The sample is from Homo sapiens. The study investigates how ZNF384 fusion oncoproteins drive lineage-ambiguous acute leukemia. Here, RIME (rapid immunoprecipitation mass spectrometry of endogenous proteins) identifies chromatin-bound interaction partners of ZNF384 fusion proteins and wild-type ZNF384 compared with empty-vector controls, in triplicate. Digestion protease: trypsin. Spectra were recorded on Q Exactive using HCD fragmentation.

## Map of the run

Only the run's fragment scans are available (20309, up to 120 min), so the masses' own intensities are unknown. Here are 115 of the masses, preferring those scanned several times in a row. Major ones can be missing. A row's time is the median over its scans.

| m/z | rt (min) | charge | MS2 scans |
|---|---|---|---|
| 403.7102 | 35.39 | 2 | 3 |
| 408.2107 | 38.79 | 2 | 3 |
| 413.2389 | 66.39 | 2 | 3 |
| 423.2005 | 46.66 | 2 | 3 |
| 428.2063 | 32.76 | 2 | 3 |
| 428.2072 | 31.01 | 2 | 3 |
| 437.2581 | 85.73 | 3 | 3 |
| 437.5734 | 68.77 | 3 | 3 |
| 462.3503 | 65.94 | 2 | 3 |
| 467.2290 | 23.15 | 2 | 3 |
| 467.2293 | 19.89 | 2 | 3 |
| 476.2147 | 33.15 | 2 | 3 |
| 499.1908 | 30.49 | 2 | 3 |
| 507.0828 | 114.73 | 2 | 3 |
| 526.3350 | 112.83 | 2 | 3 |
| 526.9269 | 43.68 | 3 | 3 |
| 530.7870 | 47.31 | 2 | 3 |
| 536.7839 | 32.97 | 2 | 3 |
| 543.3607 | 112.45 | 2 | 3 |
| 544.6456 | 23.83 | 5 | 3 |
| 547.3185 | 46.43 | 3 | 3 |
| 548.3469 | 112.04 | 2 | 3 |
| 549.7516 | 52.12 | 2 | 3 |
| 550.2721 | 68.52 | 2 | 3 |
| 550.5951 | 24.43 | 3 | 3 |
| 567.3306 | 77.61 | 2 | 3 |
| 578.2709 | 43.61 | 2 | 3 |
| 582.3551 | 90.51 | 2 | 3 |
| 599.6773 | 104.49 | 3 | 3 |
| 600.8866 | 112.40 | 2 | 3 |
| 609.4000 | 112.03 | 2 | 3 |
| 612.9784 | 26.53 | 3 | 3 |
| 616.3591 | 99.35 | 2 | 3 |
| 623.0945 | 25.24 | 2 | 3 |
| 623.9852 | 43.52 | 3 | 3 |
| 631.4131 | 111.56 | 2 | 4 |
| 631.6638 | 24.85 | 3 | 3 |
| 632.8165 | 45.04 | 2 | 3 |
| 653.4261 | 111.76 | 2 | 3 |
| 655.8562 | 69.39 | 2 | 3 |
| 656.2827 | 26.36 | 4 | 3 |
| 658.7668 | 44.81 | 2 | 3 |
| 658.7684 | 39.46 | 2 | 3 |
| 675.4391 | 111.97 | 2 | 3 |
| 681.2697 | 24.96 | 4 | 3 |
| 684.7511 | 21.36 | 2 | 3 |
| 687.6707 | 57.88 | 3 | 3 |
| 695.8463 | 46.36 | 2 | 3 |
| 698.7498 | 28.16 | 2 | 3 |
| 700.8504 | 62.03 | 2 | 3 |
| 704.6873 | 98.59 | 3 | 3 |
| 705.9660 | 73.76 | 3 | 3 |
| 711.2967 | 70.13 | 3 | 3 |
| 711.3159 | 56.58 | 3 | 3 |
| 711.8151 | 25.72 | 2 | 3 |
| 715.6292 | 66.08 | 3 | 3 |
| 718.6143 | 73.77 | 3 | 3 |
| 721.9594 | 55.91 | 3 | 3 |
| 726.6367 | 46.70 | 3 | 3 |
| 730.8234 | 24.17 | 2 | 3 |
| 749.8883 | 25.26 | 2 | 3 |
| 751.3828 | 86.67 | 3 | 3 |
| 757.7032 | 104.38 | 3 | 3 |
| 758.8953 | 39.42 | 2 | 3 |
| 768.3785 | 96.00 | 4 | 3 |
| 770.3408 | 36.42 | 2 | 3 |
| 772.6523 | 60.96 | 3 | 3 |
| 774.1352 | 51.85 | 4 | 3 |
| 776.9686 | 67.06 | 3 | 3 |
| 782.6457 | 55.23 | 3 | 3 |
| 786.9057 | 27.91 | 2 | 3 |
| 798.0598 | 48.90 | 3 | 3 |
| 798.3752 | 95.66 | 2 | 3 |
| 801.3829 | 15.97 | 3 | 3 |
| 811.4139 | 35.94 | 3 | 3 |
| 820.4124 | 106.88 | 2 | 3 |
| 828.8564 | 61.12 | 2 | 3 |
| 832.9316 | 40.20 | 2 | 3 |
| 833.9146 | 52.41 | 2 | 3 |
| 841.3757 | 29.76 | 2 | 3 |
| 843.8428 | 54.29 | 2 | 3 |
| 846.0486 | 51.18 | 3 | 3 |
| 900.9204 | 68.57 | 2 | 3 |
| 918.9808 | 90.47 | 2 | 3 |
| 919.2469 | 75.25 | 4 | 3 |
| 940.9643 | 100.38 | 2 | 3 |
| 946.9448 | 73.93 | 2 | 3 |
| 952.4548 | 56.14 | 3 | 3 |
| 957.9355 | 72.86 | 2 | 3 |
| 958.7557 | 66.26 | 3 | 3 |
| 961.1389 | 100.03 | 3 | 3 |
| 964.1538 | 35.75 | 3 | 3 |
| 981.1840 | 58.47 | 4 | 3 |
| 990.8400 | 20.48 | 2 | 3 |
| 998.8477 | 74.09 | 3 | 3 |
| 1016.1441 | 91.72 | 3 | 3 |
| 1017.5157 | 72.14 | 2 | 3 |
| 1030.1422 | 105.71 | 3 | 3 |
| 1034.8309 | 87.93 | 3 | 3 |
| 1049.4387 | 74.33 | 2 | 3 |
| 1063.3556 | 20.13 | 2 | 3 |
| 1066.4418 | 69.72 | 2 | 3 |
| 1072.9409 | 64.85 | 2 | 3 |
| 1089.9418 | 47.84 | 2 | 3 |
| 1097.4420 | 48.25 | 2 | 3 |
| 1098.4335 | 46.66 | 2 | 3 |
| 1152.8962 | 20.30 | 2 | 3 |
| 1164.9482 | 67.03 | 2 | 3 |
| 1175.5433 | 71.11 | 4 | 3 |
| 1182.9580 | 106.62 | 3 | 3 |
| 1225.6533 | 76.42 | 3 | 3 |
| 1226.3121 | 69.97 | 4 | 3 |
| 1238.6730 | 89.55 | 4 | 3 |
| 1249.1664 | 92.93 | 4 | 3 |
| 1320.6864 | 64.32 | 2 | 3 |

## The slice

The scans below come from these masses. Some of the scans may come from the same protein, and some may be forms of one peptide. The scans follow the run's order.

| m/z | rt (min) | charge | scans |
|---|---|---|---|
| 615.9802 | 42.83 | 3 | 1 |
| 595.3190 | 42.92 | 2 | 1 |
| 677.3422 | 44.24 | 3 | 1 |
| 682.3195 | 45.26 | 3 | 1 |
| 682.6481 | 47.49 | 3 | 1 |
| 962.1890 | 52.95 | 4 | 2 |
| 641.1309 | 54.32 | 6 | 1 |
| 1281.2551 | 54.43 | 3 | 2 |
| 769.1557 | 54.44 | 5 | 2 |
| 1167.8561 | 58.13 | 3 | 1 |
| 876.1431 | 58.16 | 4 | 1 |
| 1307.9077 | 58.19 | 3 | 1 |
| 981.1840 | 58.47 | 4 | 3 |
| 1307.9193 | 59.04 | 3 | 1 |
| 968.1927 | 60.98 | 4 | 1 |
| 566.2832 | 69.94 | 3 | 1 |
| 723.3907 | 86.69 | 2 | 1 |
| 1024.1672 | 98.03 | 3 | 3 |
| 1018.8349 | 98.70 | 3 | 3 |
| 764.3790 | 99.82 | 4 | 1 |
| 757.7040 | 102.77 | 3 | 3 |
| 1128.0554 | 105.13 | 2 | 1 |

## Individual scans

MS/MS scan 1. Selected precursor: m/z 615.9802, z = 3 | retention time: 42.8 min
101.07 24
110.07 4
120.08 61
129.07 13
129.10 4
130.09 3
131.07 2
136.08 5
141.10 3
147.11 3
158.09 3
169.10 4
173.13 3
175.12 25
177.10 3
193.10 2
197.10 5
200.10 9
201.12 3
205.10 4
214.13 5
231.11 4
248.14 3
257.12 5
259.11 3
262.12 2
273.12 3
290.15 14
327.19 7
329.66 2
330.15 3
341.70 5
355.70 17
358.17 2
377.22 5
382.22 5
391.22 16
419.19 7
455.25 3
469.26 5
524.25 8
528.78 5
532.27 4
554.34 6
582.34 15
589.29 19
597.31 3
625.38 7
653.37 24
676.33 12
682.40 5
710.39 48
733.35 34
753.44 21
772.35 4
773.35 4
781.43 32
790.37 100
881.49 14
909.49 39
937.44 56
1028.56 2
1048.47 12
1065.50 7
Peaks accounted for:
- 790.37: y8
- 120.08: F immonium
- 937.44: y9
- 710.39: b8
- 909.49: b10
- 733.35: y7
- 781.43: b9
- 175.12: y1
- 101.07: Q immonium
- 653.37: b7
- 753.44: a9
- 589.29: y5
- 355.70: b8(2+)
- 391.22: b9(2+)
- 582.34: b6
- 881.49: a10
- 290.15: y2
- 129.07: int(AG)
- 676.33: y6
- 1048.47: y10-NH3
- 200.10: int(AQ)
- 524.25: y10-H2O(2+)
- 1065.50: y10
- 625.38: a7
- 327.19: b7(2+)
- 419.19: y3
- 554.34: a6
- 257.12: int(GAQ)
- 528.78: b11(2+)
- 682.40: a8
- 197.10: b2-NH3
- 469.26: b5
- 214.13: b2
- 382.22: b4
- 205.10: int(FG)
- 532.27: y4
- 772.35: y8-H2O
- 169.10: int(PA)
- 455.25: b10(2+)
- 177.10: int(FG-CO)
- 158.09: y1-NH3
- 201.12: int(SL)
- 141.10: int(PA-CO)
- 273.12: y2-NH3
- 173.13: int(SL-CO)
- 329.66: y6-H2O(2+)
- 262.12: int(FGG)
- 358.17: y7-H2O(2+)
Putative peptide: GRPASLAGAQFGGSGLEDR
ID confidence: firm, 99%

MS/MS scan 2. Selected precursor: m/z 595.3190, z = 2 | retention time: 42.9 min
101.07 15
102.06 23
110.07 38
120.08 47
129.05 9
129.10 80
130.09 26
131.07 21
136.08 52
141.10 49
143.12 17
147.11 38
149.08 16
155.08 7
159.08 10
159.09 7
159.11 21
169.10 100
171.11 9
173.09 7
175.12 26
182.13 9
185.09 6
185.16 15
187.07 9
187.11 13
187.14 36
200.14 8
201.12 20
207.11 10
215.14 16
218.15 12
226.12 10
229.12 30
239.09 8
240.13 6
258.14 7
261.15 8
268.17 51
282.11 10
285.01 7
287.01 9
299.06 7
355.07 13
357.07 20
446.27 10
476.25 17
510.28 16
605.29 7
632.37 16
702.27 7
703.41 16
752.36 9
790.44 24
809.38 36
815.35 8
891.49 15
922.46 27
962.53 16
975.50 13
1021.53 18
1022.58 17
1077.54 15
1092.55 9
Peaks accounted for:
- 169.10: b2
- 129.10: y1-H2O
- 268.17: b3
- 141.10: a2
- 120.08: F immonium
- 147.11: y1
- 809.38: y8
- 922.46: y9
- 130.09: y1-NH3
- 102.06: E immonium
- 1021.53: y10
- 476.25: y5
- 752.36: y7
- 261.15: y2
- 605.29: y6
Putative peptide: PAVLGFEGSANK
ID confidence: good, 90%

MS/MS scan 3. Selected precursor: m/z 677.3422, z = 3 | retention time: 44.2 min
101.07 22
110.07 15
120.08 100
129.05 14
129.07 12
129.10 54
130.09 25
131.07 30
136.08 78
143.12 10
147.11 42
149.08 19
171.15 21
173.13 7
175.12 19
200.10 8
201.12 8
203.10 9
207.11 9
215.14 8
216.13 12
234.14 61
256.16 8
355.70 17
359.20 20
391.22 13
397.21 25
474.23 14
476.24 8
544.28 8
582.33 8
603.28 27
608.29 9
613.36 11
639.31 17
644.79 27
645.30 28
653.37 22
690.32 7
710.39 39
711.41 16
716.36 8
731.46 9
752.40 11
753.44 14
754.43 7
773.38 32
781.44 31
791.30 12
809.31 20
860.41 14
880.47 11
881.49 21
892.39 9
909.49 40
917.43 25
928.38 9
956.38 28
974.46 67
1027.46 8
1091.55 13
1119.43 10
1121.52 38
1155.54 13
Compared with scan 1, this peptide measures about 184.09 Da heavier. Recurring here: scan 1's b6, b7, b8, b8(2+), b9, b9(2+) and b10. Shifted by that mass: scan 1's y1 to 359.20 (y3 here), y2 to 474.23 (y4 here), y3 to 603.28 (y5 here), y4 to 716.36 (y6 here), y5 to 773.38 (y7 here).
Peaks accounted for:
- 120.08: F immonium
- 974.46: y10
- 909.49: b10
- 710.39: b8
- 1121.52: y11
- 773.38: y7
- 781.44: b9
- 603.28: y5
- 917.43: y9
- 653.37: b7
- 101.07: Q immonium
- 881.49: a10
- 359.20: y3
- 355.70: b8(2+)
- 474.23: y4
- 753.44: a9
- 860.41: y8
- 391.22: b9(2+)
- 203.10: y2
- 716.36: y6
- 582.33: b6
- 200.10: int(AGA)
Putative peptide: GRPASLAGAQFGGSGLEDRPS
ID confidence: firm, 99%

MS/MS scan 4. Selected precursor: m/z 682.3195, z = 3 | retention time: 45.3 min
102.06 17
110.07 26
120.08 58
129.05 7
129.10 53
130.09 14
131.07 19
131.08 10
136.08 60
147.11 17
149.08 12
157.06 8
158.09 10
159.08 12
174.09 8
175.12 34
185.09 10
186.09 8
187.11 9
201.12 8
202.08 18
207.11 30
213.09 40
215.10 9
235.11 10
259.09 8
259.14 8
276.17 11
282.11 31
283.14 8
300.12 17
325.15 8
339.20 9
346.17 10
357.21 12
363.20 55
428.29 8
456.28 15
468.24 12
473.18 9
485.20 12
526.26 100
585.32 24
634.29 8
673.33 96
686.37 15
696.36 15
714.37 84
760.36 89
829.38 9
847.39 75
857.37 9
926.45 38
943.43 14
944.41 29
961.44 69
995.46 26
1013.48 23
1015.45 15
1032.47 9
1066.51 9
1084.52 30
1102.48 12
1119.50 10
Peaks accounted for:
- 526.26: y4
- 673.33: y5
- 760.36: y6
- 714.37: b6
- 847.39: y7
- 961.44: y8
- 136.08: Y immonium
- 120.08: F immonium
- 363.20: y3
- 213.09: int(PD)
- 926.45: b8
- 175.12: y1
- 282.11: int(PDS-H2O)
- 207.11: int(SF-CO)
- 1084.52: b10
- 944.41: y8-NH3
- 585.32: b5
- 1013.48: b9
- 202.08: int(NS)
- 102.06: E immonium
- 300.12: int(PDS)
- 686.37: a6
- 696.36: b6-H2O
- 456.28: b4
- 1015.45: y9-NH3
- 943.43: y8-H2O
- 485.20: int(PDSAN)
- 1102.48: y10-NH3
- 159.08: int(SA)
- 357.21: b3
- 276.17: y2
- 1119.50: y10
- 346.17: y3-NH3
- 235.11: int(SF)
- 158.09: y1-NH3
- 131.08: int(SA-CO)
- 185.09: int(PD-CO)
- 339.20: b3-H2O
- 829.38: y7-H2O
- 215.10: int(DV)
- 1032.47: y9
- 187.11: int(DV-CO)
- 1066.51: b10-H2O
- 428.29: a4
- 259.09: int(EE)
- 174.09: int(NS-CO)
- 259.14: y2-NH3
- 186.09: int(AN)
Putative peptide: KLDVEEPDSANSSFYSTR
ID confidence: firm, 99%

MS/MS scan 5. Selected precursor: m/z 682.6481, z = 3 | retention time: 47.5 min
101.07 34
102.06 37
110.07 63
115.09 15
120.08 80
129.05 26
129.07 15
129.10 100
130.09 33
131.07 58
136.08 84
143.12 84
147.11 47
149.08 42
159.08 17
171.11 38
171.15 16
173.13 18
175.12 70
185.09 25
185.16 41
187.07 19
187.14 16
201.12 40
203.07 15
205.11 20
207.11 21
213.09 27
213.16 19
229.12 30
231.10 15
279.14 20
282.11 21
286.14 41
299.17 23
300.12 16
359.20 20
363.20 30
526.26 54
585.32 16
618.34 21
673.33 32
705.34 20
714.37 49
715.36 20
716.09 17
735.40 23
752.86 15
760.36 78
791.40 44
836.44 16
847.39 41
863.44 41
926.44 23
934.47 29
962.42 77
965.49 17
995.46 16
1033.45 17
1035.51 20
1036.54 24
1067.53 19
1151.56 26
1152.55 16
Relative to scan 4, the neutral mass is about 0.99 Da heavier. Shared peaks include scan 4's b6, b8, y1, y3, y4, y5, y6 and y7. Moved by the same mass: scan 4's y8 to 962.42, y9 to 1033.45.
Peaks accounted for:
- 136.08: Y immonium
- 120.08: F immonium
- 760.36: y6
- 962.42: y8
- 175.12: y1
- 526.26: y4
- 714.37: b6
- 847.39: y7
- 102.06: E immonium
- 673.33: y5
- 363.20: y3
- 926.44: b8
- 282.11: int(PDS-H2O)
- 1033.45: y9
- 995.46: b9-H2O
- 300.12: int(PDS)
- 585.32: b5
Putative peptide: KLDVEEPDSAN(+0.98)SSFYSTR
ID confidence: firm, 99%

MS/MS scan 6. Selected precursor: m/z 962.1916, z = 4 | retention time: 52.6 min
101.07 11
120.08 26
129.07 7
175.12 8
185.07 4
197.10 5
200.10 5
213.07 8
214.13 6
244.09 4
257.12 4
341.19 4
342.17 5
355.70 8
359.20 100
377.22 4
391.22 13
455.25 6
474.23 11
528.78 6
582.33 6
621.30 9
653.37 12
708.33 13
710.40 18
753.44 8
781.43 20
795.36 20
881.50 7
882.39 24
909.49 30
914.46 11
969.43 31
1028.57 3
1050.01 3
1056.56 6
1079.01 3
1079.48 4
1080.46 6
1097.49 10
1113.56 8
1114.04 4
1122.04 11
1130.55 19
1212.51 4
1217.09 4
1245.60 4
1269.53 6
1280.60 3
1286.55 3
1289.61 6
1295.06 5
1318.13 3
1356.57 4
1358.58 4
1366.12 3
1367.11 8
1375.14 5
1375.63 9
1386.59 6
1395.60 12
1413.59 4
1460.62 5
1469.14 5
Relative to scan 3, the neutral mass is about 1815.73 Da heavier. Shared peaks include that scan's b6, b7, b8, b8(2+), b9, b9(2+) and b10.
Peaks accounted for:
- 359.20: y3
- 969.43: y9
- 909.49: b10
- 120.08: F immonium
- 882.39: y8
- 781.43: b9
- 795.36: y7
- 710.40: b8
- 391.22: b9(2+)
- 708.33: y6
- 653.37: b7
- 1395.60: y28(2+)
- 101.07: Q immonium
- 1122.04: b24(2+)
- 474.23: y4
- 914.46: b19(2+)
- 1097.49: y10
- 621.30: y5
- 1375.63: b29(2+)+i
- 175.12: y1
- 753.44: a9
- 355.70: b8(2+)
- 129.07: int(AG)
- 881.50: a10
- 1080.46: y10-NH3
- 582.33: b6
- 1056.56: b11
- 455.25: b10(2+)
- 214.13: b2
- 528.78: b11(2+)
- 1269.53: y12
- 1386.59: y28-H2O(2+)
- 200.10: int(AQ)
- 1469.14: y29(2+)
- 197.10: b2-NH3
- 1460.62: y29-NH3(2+)
- 1295.06: y25(2+)
- 342.17: y3-NH3
- 1375.14: b29(2+)
- 1413.59: y14
- 1217.09: b25(2+)
- 1356.57: y13
- 1079.48: y10-H2O
- 1245.60: b26(2+)
- 341.19: y3-H2O
- 257.12: int(GAQ)
- 244.09: int(DQ)
- 1212.51: y11
- 1358.58: y27-NH3(2+)
- 1280.60: b27-NH3(2+)
- 1286.55: y25-NH3(2+)
- 1050.01: b22(2+)
- 1366.12: b29-H2O(2+)
Putative peptide: GRPASLAGAQFGGSGLEDRPSSGSW(+3.99)GSGDQSSSSFDPSR
ID confidence: good, 90%

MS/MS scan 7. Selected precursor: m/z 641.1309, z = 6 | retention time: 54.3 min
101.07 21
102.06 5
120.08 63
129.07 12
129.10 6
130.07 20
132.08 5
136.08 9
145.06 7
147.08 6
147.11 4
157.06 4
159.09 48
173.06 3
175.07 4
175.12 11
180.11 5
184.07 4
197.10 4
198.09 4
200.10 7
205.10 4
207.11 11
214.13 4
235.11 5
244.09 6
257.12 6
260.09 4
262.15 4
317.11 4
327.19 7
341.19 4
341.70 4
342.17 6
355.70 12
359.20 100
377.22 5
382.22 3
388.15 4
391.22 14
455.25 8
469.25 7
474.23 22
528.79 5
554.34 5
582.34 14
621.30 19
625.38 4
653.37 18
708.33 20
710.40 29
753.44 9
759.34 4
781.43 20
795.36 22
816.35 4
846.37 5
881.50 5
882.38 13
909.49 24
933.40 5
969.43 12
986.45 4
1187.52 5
Compared with scan 6, this peptide measures about 4.00 Da lighter. Shared peaks include scan 6's b11(2+), y1, y3, y4, y5, y6, y7 and y9.
Peaks accounted for:
- 359.20: y3
- 120.08: F immonium
- 159.09: W immonium
- 710.40: b8
- 909.49: b10
- 474.23: y4
- 795.36: y7
- 101.07: Q immonium
- 781.43: b9
- 708.33: y6
- 621.30: y5
- 653.37: b7
- 391.22: b9(2+)
- 582.34: b6
- 355.70: b8(2+)
- 129.07: int(AG)
- 969.43: y9
- 175.12: y1
- 207.11: int(SF-CO)
- 753.44: a9
- 455.25: b10(2+)
- 145.06: int(GS)
- 327.19: b7(2+)
- 469.25: b5
- 200.10: int(AQ)
- 244.09: int(DQ)
- 147.08: int(SS-CO)
- 257.12: int(GAQ)
- 342.17: y3-NH3
- 235.11: int(SF)
- 881.50: a10
- 528.79: b11(2+)
- 554.34: a6
- 102.06: E immonium
- 180.11: y3(2+)
- 317.11: int(GSGD)
- 341.19: y3-H2O
- 260.09: int(SGD)
- 625.38: a7
- 175.07: int(SS)
- 157.06: int(SS-H2O)
- 262.15: y2
- 205.10: int(FG)
- 388.15: int(SGDQ)
- 214.13: b2
- 197.10: b2-NH3
- 382.22: b4
- 173.06: int(GD)
Putative peptide: GRPASLAGAQFGGSGLEDRPSSGSWGSGDQSSSSFDPSR
ID confidence: good, 90%

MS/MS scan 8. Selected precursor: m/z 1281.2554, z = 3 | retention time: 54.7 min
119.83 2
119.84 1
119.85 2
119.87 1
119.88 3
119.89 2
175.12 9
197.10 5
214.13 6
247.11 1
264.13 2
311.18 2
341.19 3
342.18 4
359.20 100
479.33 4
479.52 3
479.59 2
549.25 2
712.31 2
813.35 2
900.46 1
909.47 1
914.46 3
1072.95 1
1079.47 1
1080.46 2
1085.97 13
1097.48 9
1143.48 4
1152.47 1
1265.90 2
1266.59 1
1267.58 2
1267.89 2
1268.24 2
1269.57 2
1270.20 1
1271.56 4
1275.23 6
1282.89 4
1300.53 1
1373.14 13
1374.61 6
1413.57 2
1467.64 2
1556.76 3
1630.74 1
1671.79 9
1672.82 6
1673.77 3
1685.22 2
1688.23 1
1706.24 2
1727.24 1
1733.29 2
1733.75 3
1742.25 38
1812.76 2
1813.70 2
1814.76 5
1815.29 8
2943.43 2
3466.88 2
The same neutral mass as scan 7, in a different charge state and at about the same time. The peaks in common include scan 7's b2, y1 and y3.
Peaks accounted for:
- 359.20: y3
- 1742.25: b36(2+)
- 1373.14: b29(2+)
- 1085.97: y21(2+)
- 1671.79: b18
- 175.12: y1
- 1097.48: y10
- 214.13: b2
- 1275.23: p-H2O(3+)
- 197.10: b2-NH3
- 342.18: y3-NH3
- 1143.48: y22(2+)
- 914.46: b19(2+)
- 1556.76: b17
- 341.19: y3-H2O
- 1733.75: b36-NH3(2+)
- 1813.70: y18-NH3
- 1080.46: y10-NH3
- 549.25: y10(2+)
- 1812.76: y18-H2O
- 1733.29: b36-H2O(2+)
- 311.18: b3
- 1413.57: y14
- 1630.74: y33(2+)
- 1079.47: y10-H2O
Putative peptide: GRPASLAGAQFGGSGLEDRPSSGSWGSGDQSSSSFDPSR
ID confidence: good, 90%

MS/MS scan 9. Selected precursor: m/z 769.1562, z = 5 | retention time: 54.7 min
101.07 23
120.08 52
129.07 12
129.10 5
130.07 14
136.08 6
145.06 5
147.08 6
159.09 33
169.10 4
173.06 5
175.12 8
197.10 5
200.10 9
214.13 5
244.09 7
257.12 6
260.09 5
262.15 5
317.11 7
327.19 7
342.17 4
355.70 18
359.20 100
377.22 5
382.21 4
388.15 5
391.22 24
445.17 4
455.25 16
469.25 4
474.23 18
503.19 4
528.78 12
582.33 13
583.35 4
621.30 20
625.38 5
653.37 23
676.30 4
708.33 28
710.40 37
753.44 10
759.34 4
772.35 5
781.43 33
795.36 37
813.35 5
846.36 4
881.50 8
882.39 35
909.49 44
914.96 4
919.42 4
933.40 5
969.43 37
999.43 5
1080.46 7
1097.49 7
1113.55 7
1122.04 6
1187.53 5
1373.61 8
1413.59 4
Same neutral mass as scan 8, at another charge and at about the same time. The peaks in common include scan 8's b2, y1, y3, y10 and y14.
Peaks accounted for:
- 359.20: y3
- 120.08: F immonium
- 909.49: b10
- 710.40: b8
- 795.36: y7
- 969.43: y9
- 882.39: y8
- 781.43: b9
- 159.09: W immonium
- 708.33: y6
- 391.22: b9(2+)
- 101.07: Q immonium
- 653.37: b7
- 621.30: y5
- 474.23: y4
- 355.70: b8(2+)
- 455.25: b10(2+)
- 582.33: b6
- 528.78: b11(2+)
- 129.07: int(AG)
- 753.44: a9
- 200.10: int(AQ)
- 175.12: y1
- 881.50: a10
- 244.09: int(DQ)
- 1097.49: y10
- 327.19: b7(2+)
- 317.11: int(GSGD)
- 1080.46: y10-NH3
- 257.12: int(GAQ)
- 1122.04: b24(2+)
- 145.06: int(GS)
- 388.15: int(SGDQ)
- 197.10: b2-NH3
- 625.38: a7
- 214.13: b2
- 262.15: y2
- 260.09: int(SGD)
- 173.06: int(GD)
- 469.25: b5
- 1413.59: y14
- 169.10: int(PA)
Putative peptide: GRPASLAGAQFGGSGLEDRPSSGSWGSGDQSSSSFDPSR
ID confidence: firm, 99%

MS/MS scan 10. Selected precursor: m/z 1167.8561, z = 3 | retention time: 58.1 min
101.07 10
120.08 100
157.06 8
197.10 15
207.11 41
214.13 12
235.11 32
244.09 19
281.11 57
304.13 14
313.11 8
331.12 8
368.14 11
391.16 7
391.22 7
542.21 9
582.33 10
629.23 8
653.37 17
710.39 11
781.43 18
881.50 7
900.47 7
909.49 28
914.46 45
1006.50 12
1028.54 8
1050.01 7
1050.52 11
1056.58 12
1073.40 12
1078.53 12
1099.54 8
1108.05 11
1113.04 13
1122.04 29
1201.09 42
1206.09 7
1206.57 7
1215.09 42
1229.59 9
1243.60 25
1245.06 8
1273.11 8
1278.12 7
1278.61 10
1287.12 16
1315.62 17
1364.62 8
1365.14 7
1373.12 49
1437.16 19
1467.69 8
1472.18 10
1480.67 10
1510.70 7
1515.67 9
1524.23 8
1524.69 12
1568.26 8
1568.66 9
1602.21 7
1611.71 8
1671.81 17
Against scan 7, this peptide measures about 340.20 Da lighter. The peaks in common include scan 7's b2, b6, b7, b8, b9, b9(2+) and b10. Moved by the same mass: that scan's y6 to 368.14 (y3 here), y9 to 629.23 (y6 here).
Peaks accounted for:
- 120.08: F immonium
- 281.11: y2
- 1373.12: b29(2+)
- 914.46: b19(2+)
- 1215.09: b25(2+)
- 207.11: int(SF-CO)
- 235.11: int(SF)
- 1122.04: b24(2+)
- 909.49: b10
- 1243.60: b26(2+)
- 1437.16: b30(2+)
- 244.09: int(DQ)
- 781.43: b9
- 1671.81: b18
- 1315.62: b28(2+)
- 653.37: b7
- 1287.12: b27(2+)
- 197.10: b2-NH3
- 1113.04: b24-H2O(2+)
- 1078.53: b23(2+)
- 1006.50: b21(2+)
- 214.13: b2
- 1073.40: y11
- 1050.52: b22(2+)+i
- 368.14: y3
- 710.39: b8
- 1278.61: b27-NH3(2+)
- 1480.67: b31(2+)
- 1472.18: b31-NH3(2+)
- 582.33: b6
- 101.07: Q immonium
- 542.21: y5
- 1515.67: b32-NH3(2+)
- 1364.62: b29-NH3(2+)
- 331.12: int(DQS)
- 313.11: int(DQS-H2O)
- 629.23: y6
- 1050.01: b22(2+)
- 391.22: b9(2+)
- 1602.21: b34-H2O(2+)
- 1206.57: b25-NH3(2+)
- 1206.09: b25-H2O(2+)
- 881.50: a10
Putative peptide: GRPASLAGAQFGGSGLEDRPSSGSWGSGDQSSSSFD
ID confidence: firm, 99%

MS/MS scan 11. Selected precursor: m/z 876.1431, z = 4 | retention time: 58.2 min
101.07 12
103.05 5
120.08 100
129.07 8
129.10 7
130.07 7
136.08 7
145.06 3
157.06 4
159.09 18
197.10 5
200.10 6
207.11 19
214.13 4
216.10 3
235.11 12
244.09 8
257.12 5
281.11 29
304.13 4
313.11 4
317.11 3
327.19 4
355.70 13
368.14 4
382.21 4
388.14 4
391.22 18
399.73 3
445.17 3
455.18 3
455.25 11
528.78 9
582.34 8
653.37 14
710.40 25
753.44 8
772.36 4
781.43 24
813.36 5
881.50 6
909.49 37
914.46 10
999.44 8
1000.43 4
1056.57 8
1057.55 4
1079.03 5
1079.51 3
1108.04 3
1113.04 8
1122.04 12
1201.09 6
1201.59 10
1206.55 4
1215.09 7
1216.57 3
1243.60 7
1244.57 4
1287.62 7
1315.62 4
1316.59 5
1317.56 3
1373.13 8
The same neutral mass as scan 10, at another charge and at about the same time. The peaks in common include scan 10's b19(2+), b24(2+), b25(2+), b26(2+), b28(2+), b29(2+), y2 and y3.
Peaks accounted for:
- 120.08: F immonium
- 909.49: b10
- 281.11: y2
- 710.40: b8
- 781.43: b9
- 207.11: int(SF-CO)
- 159.09: W immonium
- 391.22: b9(2+)
- 653.37: b7
- 355.70: b8(2+)
- 235.11: int(SF)
- 1122.04: b24(2+)
- 101.07: Q immonium
- 455.25: b10(2+)
- 914.46: b19(2+)
- 528.78: b11(2+)
- 753.44: a9
- 582.34: b6
- 1113.04: b24-H2O(2+)
- 1373.13: b29(2+)
- 129.07: int(AG)
- 244.09: int(DQ)
- 1215.09: b25(2+)
- 1243.60: b26(2+)
- 200.10: int(AQ)
- 197.10: b2-NH3
- 257.12: int(GAQ)
- 368.14: y3
- 388.14: int(SGDQ)
- 327.19: b7(2+)
- 214.13: b2
- 1315.62: b28(2+)
- 317.11: int(GSGD)
- 216.10: int(QS)
- 145.06: int(GS)
- 455.18: y4
Putative peptide: GRPASLAGAQFGGSGLEDRPSSGSWGSGDQSSSSFD
ID confidence: good, 90%

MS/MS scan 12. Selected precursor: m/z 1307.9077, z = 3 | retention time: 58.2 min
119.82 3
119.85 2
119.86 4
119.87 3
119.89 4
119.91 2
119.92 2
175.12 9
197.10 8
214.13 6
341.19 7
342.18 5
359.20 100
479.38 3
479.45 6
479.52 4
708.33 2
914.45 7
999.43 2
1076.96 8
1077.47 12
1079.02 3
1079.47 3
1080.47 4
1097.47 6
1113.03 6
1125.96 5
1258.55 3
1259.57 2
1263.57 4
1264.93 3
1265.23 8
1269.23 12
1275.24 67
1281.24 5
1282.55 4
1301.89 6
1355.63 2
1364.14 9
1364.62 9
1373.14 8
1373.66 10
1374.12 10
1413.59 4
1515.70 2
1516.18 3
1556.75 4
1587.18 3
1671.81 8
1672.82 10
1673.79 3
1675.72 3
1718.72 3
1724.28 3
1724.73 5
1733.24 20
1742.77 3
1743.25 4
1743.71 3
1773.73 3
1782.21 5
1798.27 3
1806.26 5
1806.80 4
Peaks accounted for:
- 359.20: y3
- 1275.24: p-H3PO4(3+)
- 1733.24: b36-H3PO4(2+)
- 1077.47: y21-H3PO4(2+)+i
- 1672.82: b18+i
- 1364.14: b29-H3PO4(2+)
- 175.12: y1
- 197.10: b2-NH3
- 1076.96: y21-H3PO4(2+)
- 1671.81: b18
- 341.19: y3-H2O
- 914.45: b19(2+)
- 214.13: b2
- 1301.89: p-H2O(3+)
- 1097.47: y10
- 1113.03: b24-H3PO4(2+)
- 1724.73: b35(2+)
- 1125.96: y21(2+)
- 1806.26: y36(2+)
- 342.18: y3-NH3
- 1556.75: b17
- 1413.59: y14
- 1080.47: y10-NH3
- 1773.73: b36-NH3(2+)
- 1718.72: y34-NH3(2+)
- 1079.47: y10-H2O
- 1743.71: y17
- 708.33: y6
Putative peptide: GRPASLAGAQFGGSGLEDRPSS(+79.97)GSWGSGDQSSSSFDPSR
ID confidence: tentative, 40%
Alternative assignments: GRPASLAGAQFGGSGLEDRPS(+79.97)SGSWGSGDQSSSSFDPSR, speculative, 30%; GRPASLAGAQFGGSGLEDRPSSGS(+79.97)WGSGDQSSSSFDPSR, speculative, 10%

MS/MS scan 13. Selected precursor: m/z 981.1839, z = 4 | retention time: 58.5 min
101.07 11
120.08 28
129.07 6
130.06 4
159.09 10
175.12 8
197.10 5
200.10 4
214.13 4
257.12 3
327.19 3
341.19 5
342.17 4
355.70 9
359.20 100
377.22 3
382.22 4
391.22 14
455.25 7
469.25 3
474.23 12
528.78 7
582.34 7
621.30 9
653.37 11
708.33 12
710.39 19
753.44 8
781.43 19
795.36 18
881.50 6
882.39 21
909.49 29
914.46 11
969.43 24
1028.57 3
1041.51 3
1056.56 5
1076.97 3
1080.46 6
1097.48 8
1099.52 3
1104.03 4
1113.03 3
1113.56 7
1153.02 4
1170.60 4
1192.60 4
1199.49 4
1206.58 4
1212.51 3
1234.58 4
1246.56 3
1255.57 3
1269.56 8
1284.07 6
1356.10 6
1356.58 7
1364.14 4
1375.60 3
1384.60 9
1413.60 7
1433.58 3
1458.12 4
Peaks accounted for:
- 359.20: y3
- 909.49: b10
- 120.08: F immonium
- 969.43: y9
- 882.39: y8
- 781.43: b9
- 710.39: b8
- 795.36: y7
- 391.22: b9(2+)
- 474.23: y4
- 708.33: y6
- 653.37: b7
- 101.07: Q immonium
- 914.46: b19(2+)
- 159.09: W immonium
- 621.30: y5
- 1384.60: y28-H3PO4(2+)
- 355.70: b8(2+)
- 175.12: y1
- 1097.48: y10
- 753.44: a9
- 528.78: b11(2+)
- 1413.60: y14
- 1356.58: y13
- 455.25: b10(2+)
- 582.34: b6
- 129.07: int(AG)
- 1284.07: y25-H3PO4(2+)
- 881.50: a10
- 1080.46: y10-NH3
- 197.10: b2-NH3
- 1056.56: b11
- 341.19: y3-H2O
- 200.10: int(AQ)
- 214.13: b2
- 1153.02: b24-H2O(2+)
- 342.17: y3-NH3
- 1458.12: y29-H3PO4(2+)
- 1364.14: b29-H3PO4(2+)
- 382.22: b4
- 1234.58: b26-H3PO4(2+)
- 1170.60: b13
- 1433.58: y28(2+)
- 469.25: b5
- 257.12: int(GAQ)
- 1113.03: b24-H3PO4(2+)
- 1076.97: y21-H3PO4(2+)
- 327.19: b7(2+)
- 1212.51: y11
- 1246.56: b25-NH3(2+)
Putative peptide: GRPASLAGAQFGGSGLEDRPSS(+79.97)GSWGSGDQSSSSFDPSR
ID confidence: speculative, 35%
Alternative assignments: GRPASLAGAQFGGSGLEDRPSSGS(+79.97)WGSGDQSSSSFDPSR, speculative, 30%; GRPASLAGAQFGGSGLEDRPS(+79.97)SGSWGSGDQSSSSFDPSR, speculative, 30%

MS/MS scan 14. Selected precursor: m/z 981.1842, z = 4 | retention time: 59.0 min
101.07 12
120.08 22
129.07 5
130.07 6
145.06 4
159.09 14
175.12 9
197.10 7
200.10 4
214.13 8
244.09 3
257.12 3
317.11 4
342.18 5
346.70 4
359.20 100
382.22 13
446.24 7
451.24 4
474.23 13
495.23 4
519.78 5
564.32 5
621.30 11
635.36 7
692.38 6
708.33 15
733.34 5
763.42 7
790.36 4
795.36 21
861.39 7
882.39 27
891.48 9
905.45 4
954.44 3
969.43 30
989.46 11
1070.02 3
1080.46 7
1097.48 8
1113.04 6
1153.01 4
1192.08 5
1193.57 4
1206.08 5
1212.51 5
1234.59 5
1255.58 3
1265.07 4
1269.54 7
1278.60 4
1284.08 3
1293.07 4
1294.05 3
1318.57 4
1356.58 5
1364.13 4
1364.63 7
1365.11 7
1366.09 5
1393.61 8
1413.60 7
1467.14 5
Against scan 9, the neutral mass is about 79.96 Da heavier. The peaks in common include that scan's y4, y5, y6, y7, y8, y9, y10 and y14. Shifted by that mass, divided by the ion's charge: scan 9's b7 to 733.34, b8 to 790.36, b9 to 861.39, b10 to 989.46, b10(2+) to 495.23.
Peaks accounted for:
- 359.20: y3
- 969.43: y9
- 882.39: y8
- 120.08: F immonium
- 795.36: y7
- 708.33: y6
- 159.09: W immonium
- 474.23: y4
- 382.22: b4
- 101.07: Q immonium
- 989.46: b10
- 621.30: y5
- 891.48: b10-H3PO4
- 175.12: y1
- 1393.61: y28(2+)
- 1097.48: y10
- 214.13: b2
- 861.39: b9
- 1364.63: b29-H3PO4(2+)+i
- 1269.54: y12
- 1413.60: y14
- 446.24: b10-H3PO4(2+)
- 197.10: b2-NH3
- 763.42: b9-H3PO4
- 635.36: b7-H3PO4
- 1080.46: y10-NH3
- 692.38: b8-H3PO4
- 1113.04: b24-H3PO4(2+)
- 129.07: int(AG)
- 564.32: b6-H3PO4
- 519.78: b11-H3PO4(2+)
- 733.34: b7
- 342.18: y3-NH3
- 1356.58: y13
- 1467.14: y29(2+)
- 1234.59: b26-H3PO4(2+)
- 1212.51: y11
- 1206.08: b25-H3PO4(2+)
- 1293.07: y25(2+)
- 790.36: b8
- 905.45: b19-H3PO4(2+)
- 451.24: b5-H3PO4
- 495.23: b10(2+)
- 317.11: int(GSGD)
- 346.70: b8-H3PO4(2+)
- 1153.01: b24-H2O(2+)
- 1364.13: b29-H3PO4(2+)
- 1318.57: b27-NH3(2+)
- 145.06: int(GS)
- 200.10: int(AQ)
- 954.44: b19(2+)
- 244.09: int(DQ)
- 257.12: int(GAQ)
Putative peptide: GRPAS(+79.97)LAGAQFGGSGLEDRPSSGSWGSGDQSSSSFDPSR
ID confidence: good, 95%

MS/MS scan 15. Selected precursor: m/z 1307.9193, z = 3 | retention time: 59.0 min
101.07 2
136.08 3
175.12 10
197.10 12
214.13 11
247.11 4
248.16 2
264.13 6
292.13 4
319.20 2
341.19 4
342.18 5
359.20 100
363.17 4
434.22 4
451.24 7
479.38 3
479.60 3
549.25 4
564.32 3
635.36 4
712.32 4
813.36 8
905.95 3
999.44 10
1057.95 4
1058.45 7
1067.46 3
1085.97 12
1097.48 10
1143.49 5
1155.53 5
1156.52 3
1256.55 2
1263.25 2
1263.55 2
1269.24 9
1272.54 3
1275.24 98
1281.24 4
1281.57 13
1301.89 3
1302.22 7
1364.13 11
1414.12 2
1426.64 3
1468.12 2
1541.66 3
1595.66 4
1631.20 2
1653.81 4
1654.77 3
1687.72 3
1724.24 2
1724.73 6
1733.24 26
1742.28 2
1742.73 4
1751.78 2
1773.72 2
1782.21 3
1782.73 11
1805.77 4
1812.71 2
The same neutral mass as scan 14, at another charge and at about the same time. Shared peaks include scan 14's b2, y1, y3 and y10.
Peaks accounted for:
- 359.20: y3
- 1275.24: p-H3PO4(3+)
- 197.10: b2-NH3
- 1085.97: y21(2+)
- 1364.13: b29-H3PO4(2+)
- 214.13: b2
- 175.12: y1
- 1097.48: y10
- 1302.22: p-NH3(3+)
- 451.24: b5-H3PO4
- 1724.73: b35(2+)
- 1143.49: y22(2+)
- 342.18: y3-NH3
- 1653.81: b18-H3PO4
- 549.25: y10(2+)
- 341.19: y3-H2O
- 635.36: b7-H3PO4
- 564.32: b6-H3PO4
- 1301.89: p-H2O(3+)
- 101.07: Q immonium
- 1751.78: b18
- 1468.12: b30-H2O(2+)
Putative peptide: GRPAS(+79.97)LAGAQFGGSGLEDRPSSGSWGSGDQSSSSFDPSR
ID confidence: good, 85%

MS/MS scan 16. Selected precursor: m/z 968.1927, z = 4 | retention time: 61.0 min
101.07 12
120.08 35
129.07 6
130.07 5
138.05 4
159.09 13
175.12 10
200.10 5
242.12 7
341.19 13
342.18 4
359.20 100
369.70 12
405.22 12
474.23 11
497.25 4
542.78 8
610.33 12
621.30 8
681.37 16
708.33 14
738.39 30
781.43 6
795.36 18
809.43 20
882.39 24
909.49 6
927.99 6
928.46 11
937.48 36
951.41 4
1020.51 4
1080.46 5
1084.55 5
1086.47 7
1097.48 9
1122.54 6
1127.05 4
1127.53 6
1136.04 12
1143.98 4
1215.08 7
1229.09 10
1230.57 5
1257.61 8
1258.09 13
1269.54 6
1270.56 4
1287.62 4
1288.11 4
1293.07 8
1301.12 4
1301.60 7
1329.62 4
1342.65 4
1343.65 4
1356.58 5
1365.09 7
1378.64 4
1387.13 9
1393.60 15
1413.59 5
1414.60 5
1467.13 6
Relative to scan 9, the neutral mass is about 28.00 Da heavier. Recurring here: scan 9's y3, y4, y5, y6, y7, y8, y10 and y14. Moved by the same mass, divided by the ion's charge: scan 9's b2 to 242.12, b5 to 497.25, b6 to 610.33, b7 to 681.37, b7(2+) to 341.19.
Peaks accounted for:
- 359.20: y3
- 937.48: b10
- 120.08: F immonium
- 738.39: b8
- 882.39: y8
- 809.43: b9
- 795.36: y7
- 681.37: b7
- 1393.60: y28(2+)
- 708.33: y6
- 341.19: b7(2+)
- 159.09: W immonium
- 1136.04: b24(2+)
- 405.22: b9(2+)
- 369.70: b8(2+)
- 101.07: Q immonium
- 610.33: b6
- 928.46: b19(2+)
- 474.23: y4
- 175.12: y1
- 1229.09: b25(2+)
- 1387.13: b29(2+)
- 1097.48: y10
- 621.30: y5
- 542.78: b11(2+)
- 1293.07: y25(2+)
- 242.12: b2
- 1365.09: y27(2+)
- 1269.54: y12
- 909.49: a10
- 781.43: a9
- 1127.53: b24-NH3(2+)
- 129.07: int(AG)
- 1467.13: y29(2+)
- 1084.55: b11
- 200.10: int(AQ)
- 1414.60: y14+i
- 1080.46: y10-NH3
- 1413.59: y14
- 1301.12: b27(2+)
- 1329.62: b28(2+)
- 497.25: b5
- 1343.65: b15+i
- 342.18: y3-NH3
- 1020.51: b21(2+)
- 1127.05: b24-H2O(2+)
- 951.41: y9-H2O
- 1342.65: b15
Putative peptide: (+27.99)-GRPASLAGAQFGGSGLEDRPSSGSWGSGDQSSSSFDPSR
ID confidence: fair, 80%

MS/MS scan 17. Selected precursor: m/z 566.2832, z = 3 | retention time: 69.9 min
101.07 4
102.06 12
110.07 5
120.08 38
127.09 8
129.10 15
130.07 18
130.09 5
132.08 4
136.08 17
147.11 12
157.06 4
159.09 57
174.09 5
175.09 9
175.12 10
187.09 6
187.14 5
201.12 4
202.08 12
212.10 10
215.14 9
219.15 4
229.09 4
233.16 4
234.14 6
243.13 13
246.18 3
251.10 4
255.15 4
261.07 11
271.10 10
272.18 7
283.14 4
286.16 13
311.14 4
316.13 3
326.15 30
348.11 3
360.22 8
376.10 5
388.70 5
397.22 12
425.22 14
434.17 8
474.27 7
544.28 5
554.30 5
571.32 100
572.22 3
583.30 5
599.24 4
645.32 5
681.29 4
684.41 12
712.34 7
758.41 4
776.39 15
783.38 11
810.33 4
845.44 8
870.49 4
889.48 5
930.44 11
Peaks accounted for:
- 571.32: y5
- 159.09: W immonium
- 120.08: F immonium
- 326.15: int(PNN)
- 136.08: Y immonium
- 129.10: y1-H2O
- 425.22: int(PNNV)
- 286.16: y5(2+)
- 102.06: E immonium
- 147.11: y1
- 684.41: y6
- 202.08: b2
- 212.10: int(PN)
- 271.10: b3-H2O
- 360.22: y3
- 434.17: b4-H2O
- 474.27: y4
- 174.09: a2
- 554.30: y5-NH3
- 130.09: y1-NH3
- 870.49: y7
- 283.14: int(YF-CO)
- 599.24: b5
- 229.09: int(NN)
- 311.14: int(YF)
- 251.10: int(SY)
- 810.33: b7-NH3
- 681.29: b6-NH3
- 246.18: y2
- 316.13: int(EW)
Putative peptide: NSSYFVEWIPNNVK
ID confidence: firm, 99%

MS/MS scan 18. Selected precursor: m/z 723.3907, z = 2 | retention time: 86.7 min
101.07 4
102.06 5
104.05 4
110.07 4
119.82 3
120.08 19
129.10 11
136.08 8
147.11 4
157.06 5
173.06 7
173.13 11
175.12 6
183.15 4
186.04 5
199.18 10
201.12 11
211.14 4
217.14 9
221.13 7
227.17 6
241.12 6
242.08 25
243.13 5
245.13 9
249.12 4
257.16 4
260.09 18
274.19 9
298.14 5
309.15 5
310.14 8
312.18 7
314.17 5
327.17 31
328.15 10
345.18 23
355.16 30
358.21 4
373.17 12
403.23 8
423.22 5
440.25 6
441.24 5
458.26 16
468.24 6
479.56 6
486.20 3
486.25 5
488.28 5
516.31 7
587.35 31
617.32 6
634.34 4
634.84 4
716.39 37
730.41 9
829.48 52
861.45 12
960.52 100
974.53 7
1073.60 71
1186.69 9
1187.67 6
Peaks accounted for:
- 960.52: y8
- 1073.60: y9
- 829.48: y7
- 716.39: y6
- 587.35: y5
- 355.16: b4-H2O
- 242.08: b3-H2O
- 345.18: a4
- 260.09: b3
- 458.26: a5
- 373.17: b4
- 173.13: int(SI-CO)
- 201.12: int(SI)
- 199.18: int(II-CO)
- 245.13: int(IM)
- 274.19: y2
- 1186.69: y10
- 217.14: int(IM-CO)
- 403.23: y3
- 173.06: b2
- 516.31: y4
- 468.24: b5-H2O
- 227.17: int(II)
- 486.25: b5
- 102.06: E immonium
- 243.13: int(LE)
- 314.17: int(LEA)
- 104.05: M immonium
- 358.21: int(IIM)
- 257.16: y2-NH3
Putative peptide: GN(+0.98)SIIMLEALERV
ID confidence: firm, 98%

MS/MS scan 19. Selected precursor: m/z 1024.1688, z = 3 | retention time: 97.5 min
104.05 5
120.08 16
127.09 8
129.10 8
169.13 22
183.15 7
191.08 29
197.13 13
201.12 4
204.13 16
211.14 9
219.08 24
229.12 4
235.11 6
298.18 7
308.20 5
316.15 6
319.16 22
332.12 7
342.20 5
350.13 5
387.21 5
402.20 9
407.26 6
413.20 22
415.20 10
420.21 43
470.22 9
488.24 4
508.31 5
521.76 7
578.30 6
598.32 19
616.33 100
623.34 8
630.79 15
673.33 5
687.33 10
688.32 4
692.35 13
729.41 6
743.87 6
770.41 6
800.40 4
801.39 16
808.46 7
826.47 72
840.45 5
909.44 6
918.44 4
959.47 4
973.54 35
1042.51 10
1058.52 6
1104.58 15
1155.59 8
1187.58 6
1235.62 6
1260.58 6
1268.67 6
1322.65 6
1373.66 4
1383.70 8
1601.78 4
Peaks accounted for:
- 616.33: y6
- 826.47: y8
- 420.21: y4
- 973.54: y9
- 191.08: a2
- 219.08: b2
- 319.16: y3
- 169.13: int(PV-CO)
- 413.20: int(PVTN(+0.98))
- 598.32: y6-H2O
- 204.13: y2
- 120.08: F immonium
- 801.39: b15(2+)
- 630.79: b12(2+)
- 1104.58: y10
- 197.13: int(PV)
- 687.33: b13(2+)
- 415.20: b4
- 211.14: int(PL)
- 402.20: y4-H2O
- 470.22: int(PVGTD)
- 623.34: int(PLPVTN(+0.98))
- 129.10: y1-H2O
- 808.46: y8-H2O
- 332.12: int(DFS-H2O)
- 183.15: int(PL-CO)
- 298.18: int(PVT)
- 909.44: b17-H2O(2+)
- 1260.58: b12
- 729.41: y7
- 743.87: b14(2+)
- 407.26: int(PLPV)
- 1235.62: y11
- 1058.52: b10
- 1322.65: y12
- 235.11: int(FS)
- 316.15: int(LSD)
- 342.20: int(DLL)
- 308.20: int(PLP)
- 350.13: int(DFS)
- 104.05: M immonium
- 508.31: int(PLPVT)
- 387.21: a4
- 229.12: int(DL)
- 1373.66: b13
- 201.12: int(LS)
- 918.44: b17(2+)
- 1601.78: b15
Putative peptide: M(+15.99)APVGTDKELSDLLDFSMMFPLPVTN(+0.98)GK
ID confidence: firm, 99%

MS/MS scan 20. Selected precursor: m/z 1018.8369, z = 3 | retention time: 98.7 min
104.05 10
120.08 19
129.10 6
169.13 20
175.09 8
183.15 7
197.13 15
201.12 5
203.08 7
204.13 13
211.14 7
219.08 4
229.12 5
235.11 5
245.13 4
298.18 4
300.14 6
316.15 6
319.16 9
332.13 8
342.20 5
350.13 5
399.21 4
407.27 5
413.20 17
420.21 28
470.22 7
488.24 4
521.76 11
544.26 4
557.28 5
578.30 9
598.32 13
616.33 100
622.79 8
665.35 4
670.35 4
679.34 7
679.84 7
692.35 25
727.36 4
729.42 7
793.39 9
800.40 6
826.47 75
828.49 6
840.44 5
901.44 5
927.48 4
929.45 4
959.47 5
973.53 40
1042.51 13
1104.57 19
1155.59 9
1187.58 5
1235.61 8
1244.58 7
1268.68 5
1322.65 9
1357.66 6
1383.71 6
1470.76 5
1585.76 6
Relative to scan 19, the neutral mass is about 16.00 Da lighter. Shared peaks include that scan's y4, y6, y7, y8, y9, y10, y11 and y12. Shifted by that mass, divided by the ion's charge: scan 19's b2 to 203.08, b4 to 399.21, b10 to 1042.51, b12 to 1244.58, b12(2+) to 622.79.
Peaks accounted for:
- 616.33: y6
- 826.47: y8
- 973.53: y9
- 420.21: y4
- 169.13: int(PV-CO)
- 120.08: F immonium
- 1104.57: y10
- 413.20: int(PVTN(+0.98))
- 197.13: int(PV)
- 1042.51: b10
- 204.13: y2
- 598.32: y6-H2O
- 104.05: M immonium
- 319.16: y3
- 1322.65: y12
- 793.39: b15(2+)
- 622.79: b12(2+)
- 175.09: a2
- 1235.61: y11
- 470.22: int(PVGTD)
- 211.14: int(PL)
- 203.08: b2
- 679.84: b13(2+)+i
- 1244.58: b12
- 183.15: int(PL-CO)
- 679.34: b13(2+)
- 729.42: y7
- 129.10: y1-H2O
- 316.15: int(LSD)
- 300.14: b3
- 800.40: b8
- 1357.66: b13
- 229.12: int(DL)
- 342.20: int(DLL)
- 407.27: int(PLPV)
- 901.44: b17-H2O(2+)
- 557.28: b6
- 201.12: int(LS)
- 1470.76: b14
- 298.18: int(PVT)
- 727.36: b14-NH3(2+)
- 219.08: int(SM)
- 245.13: int(FP)
- 399.21: b4
- 929.45: b9
Putative peptide: MAPVGTDKELSDLLDFSMMFPLPVTN(+0.98)GK
ID confidence: firm, 99%

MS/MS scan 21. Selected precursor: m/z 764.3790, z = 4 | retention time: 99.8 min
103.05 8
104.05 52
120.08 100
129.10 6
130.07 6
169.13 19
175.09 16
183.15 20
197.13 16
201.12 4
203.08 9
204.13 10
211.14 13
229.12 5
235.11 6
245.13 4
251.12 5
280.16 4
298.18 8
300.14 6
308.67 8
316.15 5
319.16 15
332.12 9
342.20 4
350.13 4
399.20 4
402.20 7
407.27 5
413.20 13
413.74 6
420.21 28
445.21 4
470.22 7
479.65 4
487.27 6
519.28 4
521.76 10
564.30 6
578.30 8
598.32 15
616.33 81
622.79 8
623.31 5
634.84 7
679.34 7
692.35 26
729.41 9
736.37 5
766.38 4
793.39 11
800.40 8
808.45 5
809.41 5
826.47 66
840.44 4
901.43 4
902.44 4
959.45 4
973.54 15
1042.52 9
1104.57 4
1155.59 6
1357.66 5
The same neutral mass as scan 20, in a different charge state. Shared peaks include that scan's y2, y3, y4, y6, y7, y8, y9 and y10.
Peaks accounted for:
- 120.08: F immonium
- 616.33: y6
- 826.47: y8
- 104.05: M immonium
- 420.21: y4
- 183.15: int(PL-CO)
- 169.13: int(PV-CO)
- 197.13: int(PV)
- 175.09: a2
- 598.32: y6-H2O
- 973.54: y9
- 319.16: y3
- 413.20: int(PVTN(+0.98))
- 211.14: int(PL)
- 793.39: b15(2+)
- 204.13: y2
- 1042.52: b10
- 729.41: y7
- 203.08: b2
- 298.18: int(PVT)
- 622.79: b12(2+)
- 800.40: b8
- 308.67: y6(2+)
- 470.22: int(PVGTD)
- 402.20: y4-H2O
- 679.34: b13(2+)
- 487.27: y9(2+)
- 413.74: y8(2+)
- 235.11: int(FS)
- 300.14: b3
- 129.10: y1-H2O
- 229.12: int(DL)
- 1357.66: b13
- 407.27: int(PLPV)
- 316.15: int(LSD)
- 808.45: y8-H2O
- 519.28: y5
- 342.20: int(DLL)
- 245.13: int(FP)
- 280.16: int(PVT-H2O)
- 1104.57: y10
- 201.12: int(LS)
- 901.43: b17-H2O(2+)
- 399.20: b4
Putative peptide: MAPVGTDKELSDLLDFSMMFPLPVTN(+0.98)GK
ID confidence: firm, 99%

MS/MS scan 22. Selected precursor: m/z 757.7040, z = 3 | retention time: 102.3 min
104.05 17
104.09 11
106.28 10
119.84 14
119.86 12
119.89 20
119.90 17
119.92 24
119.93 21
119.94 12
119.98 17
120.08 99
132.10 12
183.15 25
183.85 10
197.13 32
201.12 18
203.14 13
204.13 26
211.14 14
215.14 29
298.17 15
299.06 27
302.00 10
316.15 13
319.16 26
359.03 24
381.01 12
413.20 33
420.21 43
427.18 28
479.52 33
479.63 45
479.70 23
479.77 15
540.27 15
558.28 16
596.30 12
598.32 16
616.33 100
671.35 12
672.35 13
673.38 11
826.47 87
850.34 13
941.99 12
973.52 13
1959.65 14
Peaks accounted for:
- 616.33: y6
- 120.08: F immonium
- 826.47: y8
- 420.21: y4
- 413.20: int(PVTN(+0.98))
- 197.13: int(PV)
- 215.14: a2
- 427.18: b4-H2O
- 204.13: y2
- 319.16: y3
- 183.15: int(PL-CO)
- 201.12: int(LS)
- 104.05: M immonium
- 598.32: y6-H2O
- 298.17: int(PVT)
- 211.14: int(PL)
- 316.15: int(LSD)
Putative peptide: ELSDLLDFSMM(+15.99)FPLPVTN(+0.98)GK
ID confidence: tentative, 50%
Alternative assignments: ELSDLLDFSM(+15.99)MFPLPVTN(+0.98)GK, tentative, 40%

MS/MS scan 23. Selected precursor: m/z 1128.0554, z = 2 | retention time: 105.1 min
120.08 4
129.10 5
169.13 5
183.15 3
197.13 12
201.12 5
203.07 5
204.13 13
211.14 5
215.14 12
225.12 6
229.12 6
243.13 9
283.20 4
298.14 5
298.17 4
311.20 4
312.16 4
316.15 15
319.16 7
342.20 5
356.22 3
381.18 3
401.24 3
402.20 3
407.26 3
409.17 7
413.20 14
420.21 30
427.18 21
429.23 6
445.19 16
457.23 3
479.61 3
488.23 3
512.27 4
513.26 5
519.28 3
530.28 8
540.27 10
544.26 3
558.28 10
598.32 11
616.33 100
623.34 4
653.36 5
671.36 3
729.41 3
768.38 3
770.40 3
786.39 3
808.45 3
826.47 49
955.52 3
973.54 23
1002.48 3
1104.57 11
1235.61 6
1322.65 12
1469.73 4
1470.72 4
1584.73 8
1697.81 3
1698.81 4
Relative to scan 21, the neutral mass is about 799.39 Da lighter. The peaks in common include that scan's y3, y4, y5, y6, y7, y8, y9 and y10. Shifted by that mass: that scan's b10 to 243.13 (b2 here), b13 to 558.28 (b5 here).
Peaks accounted for:
- 616.33: y6
- 826.47: y8
- 420.21: y4
- 973.54: y9
- 427.18: b4-H2O
- 445.19: b4
- 316.15: int(LSD)
- 413.20: int(PVTN(+0.98))
- 204.13: y2
- 1322.65: y12
- 215.14: a2
- 197.13: int(PV)
- 598.32: y6-H2O
- 1104.57: y10
- 540.27: b5-H2O
- 558.28: b5
- 243.13: b2
- 530.28: a5
- 1584.73: y14
- 319.16: y3
- 225.12: b2-H2O
- 429.23: int(LSDL)
- 1235.61: y11
- 229.12: int(DL)
- 203.07: int(SD)
- 201.12: int(LS)
- 298.14: int(LSD-H2O)
- 342.20: int(DLL)
- 211.14: int(PL)
- 653.36: b6-H2O
- 169.13: int(PV-CO)
- 129.10: y1-H2O
- 1470.72: y13+i
- 312.16: b3-H2O
- 1698.81: y15+i
- 1469.73: y13
- 298.17: int(PVT)
- 623.34: int(PLPVTN(+0.98))
- 120.08: F immonium
- 729.41: y7
- 407.26: int(PLPV)
- 402.20: y4-H2O
- 808.45: y8-H2O
- 671.36: b6
- 183.15: int(PL-CO)
- 1002.48: b9-H2O
- 1697.81: y15
- 519.28: y5
- 768.38: b7-H2O
- 786.39: b7
- 457.23: int(DLLD)
- 955.52: y9-H2O
Putative peptide: ELSDLLDFSMMFPLPVTN(+0.98)GK
ID confidence: firm, 99%

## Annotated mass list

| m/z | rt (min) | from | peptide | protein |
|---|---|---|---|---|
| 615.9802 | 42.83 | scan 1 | GRPASLAGAQFGGSGLEDR | TCF3 |
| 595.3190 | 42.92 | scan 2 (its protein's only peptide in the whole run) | PAVLGFEGSANK | OSGEP (rests on one peptide) |
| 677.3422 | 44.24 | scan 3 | GRPASLAGAQFGGSGLEDRPS | TCF3 |
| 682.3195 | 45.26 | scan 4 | KLDVEEPDSANSSFYSTR | NUMA1 |
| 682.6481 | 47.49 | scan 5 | KLDVEEPDSAN(+0.98)SSFYSTR | NUMA1 |
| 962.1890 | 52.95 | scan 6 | GRPASLAGAQFGGSGLEDRPSSGSW(+3.99)GSGDQSSSSFDPSR | TCF3 |
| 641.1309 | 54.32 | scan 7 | GRPASLAGAQFGGSGLEDRPSSGSWGSGDQSSSSFDPSR | TCF3 |
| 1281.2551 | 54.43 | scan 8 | GRPASLAGAQFGGSGLEDRPSSGSWGSGDQSSSSFDPSR | TCF3 |
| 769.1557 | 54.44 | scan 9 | GRPASLAGAQFGGSGLEDRPSSGSWGSGDQSSSSFDPSR | TCF3 |
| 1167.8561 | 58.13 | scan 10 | GRPASLAGAQFGGSGLEDRPSSGSWGSGDQSSSSFD | TCF3 |
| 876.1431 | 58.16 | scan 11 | GRPASLAGAQFGGSGLEDRPSSGSWGSGDQSSSSFD | TCF3 |
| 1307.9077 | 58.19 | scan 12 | GRPASLAGAQFGGSGLEDRPSS(+79.97)GSWGSGDQSSSSFDPSR (site uncertain) | TCF3 |
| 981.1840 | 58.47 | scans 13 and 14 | GRPAS(+79.97)LAGAQFGGSGLEDRPSSGSWGSGDQSSSSFDPSR | TCF3 |
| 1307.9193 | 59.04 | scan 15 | GRPAS(+79.97)LAGAQFGGSGLEDRPSSGSWGSGDQSSSSFDPSR | TCF3 |
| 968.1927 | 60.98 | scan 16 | (+27.99)-GRPASLAGAQFGGSGLEDRPSSGSWGSGDQSSSSFDPSR (uncertain) | TCF3, if the peptide is right |
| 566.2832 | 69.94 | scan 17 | NSSYFVEWIPNNVK | TUBB (or a close relative) |
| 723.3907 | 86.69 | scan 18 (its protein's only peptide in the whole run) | GN(+0.98)SIIMLEALERV | SNRPGP15 (or a close relative) (rests on one peptide) |
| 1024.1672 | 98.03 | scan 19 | M(+15.99)APVGTDKELSDLLDFSMMFPLPVTN(+0.98)GK | TCF3 |
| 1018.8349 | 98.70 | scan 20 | MAPVGTDKELSDLLDFSMMFPLPVTN(+0.98)GK | TCF3 |
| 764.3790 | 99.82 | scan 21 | MAPVGTDKELSDLLDFSMMFPLPVTN(+0.98)GK | TCF3 |
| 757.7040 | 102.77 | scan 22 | ELSDLLDFSMM(+15.99)FPLPVTN(+0.98)GK (site uncertain) | TCF3 |
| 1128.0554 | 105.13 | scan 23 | ELSDLLDFSMMFPLPVTN(+0.98)GK | TCF3 |

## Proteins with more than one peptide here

- Scans 1, 3, 6, 7, 8, 9, 10, 11, 12, 13, 14, 15, 19, 20, 21, 22 and 23: 6 peptides of Transcription factor E2-alpha (TCF3, P15923). These scans cover residues 7-73 of its 654 residues. Scan 16 may belong here too.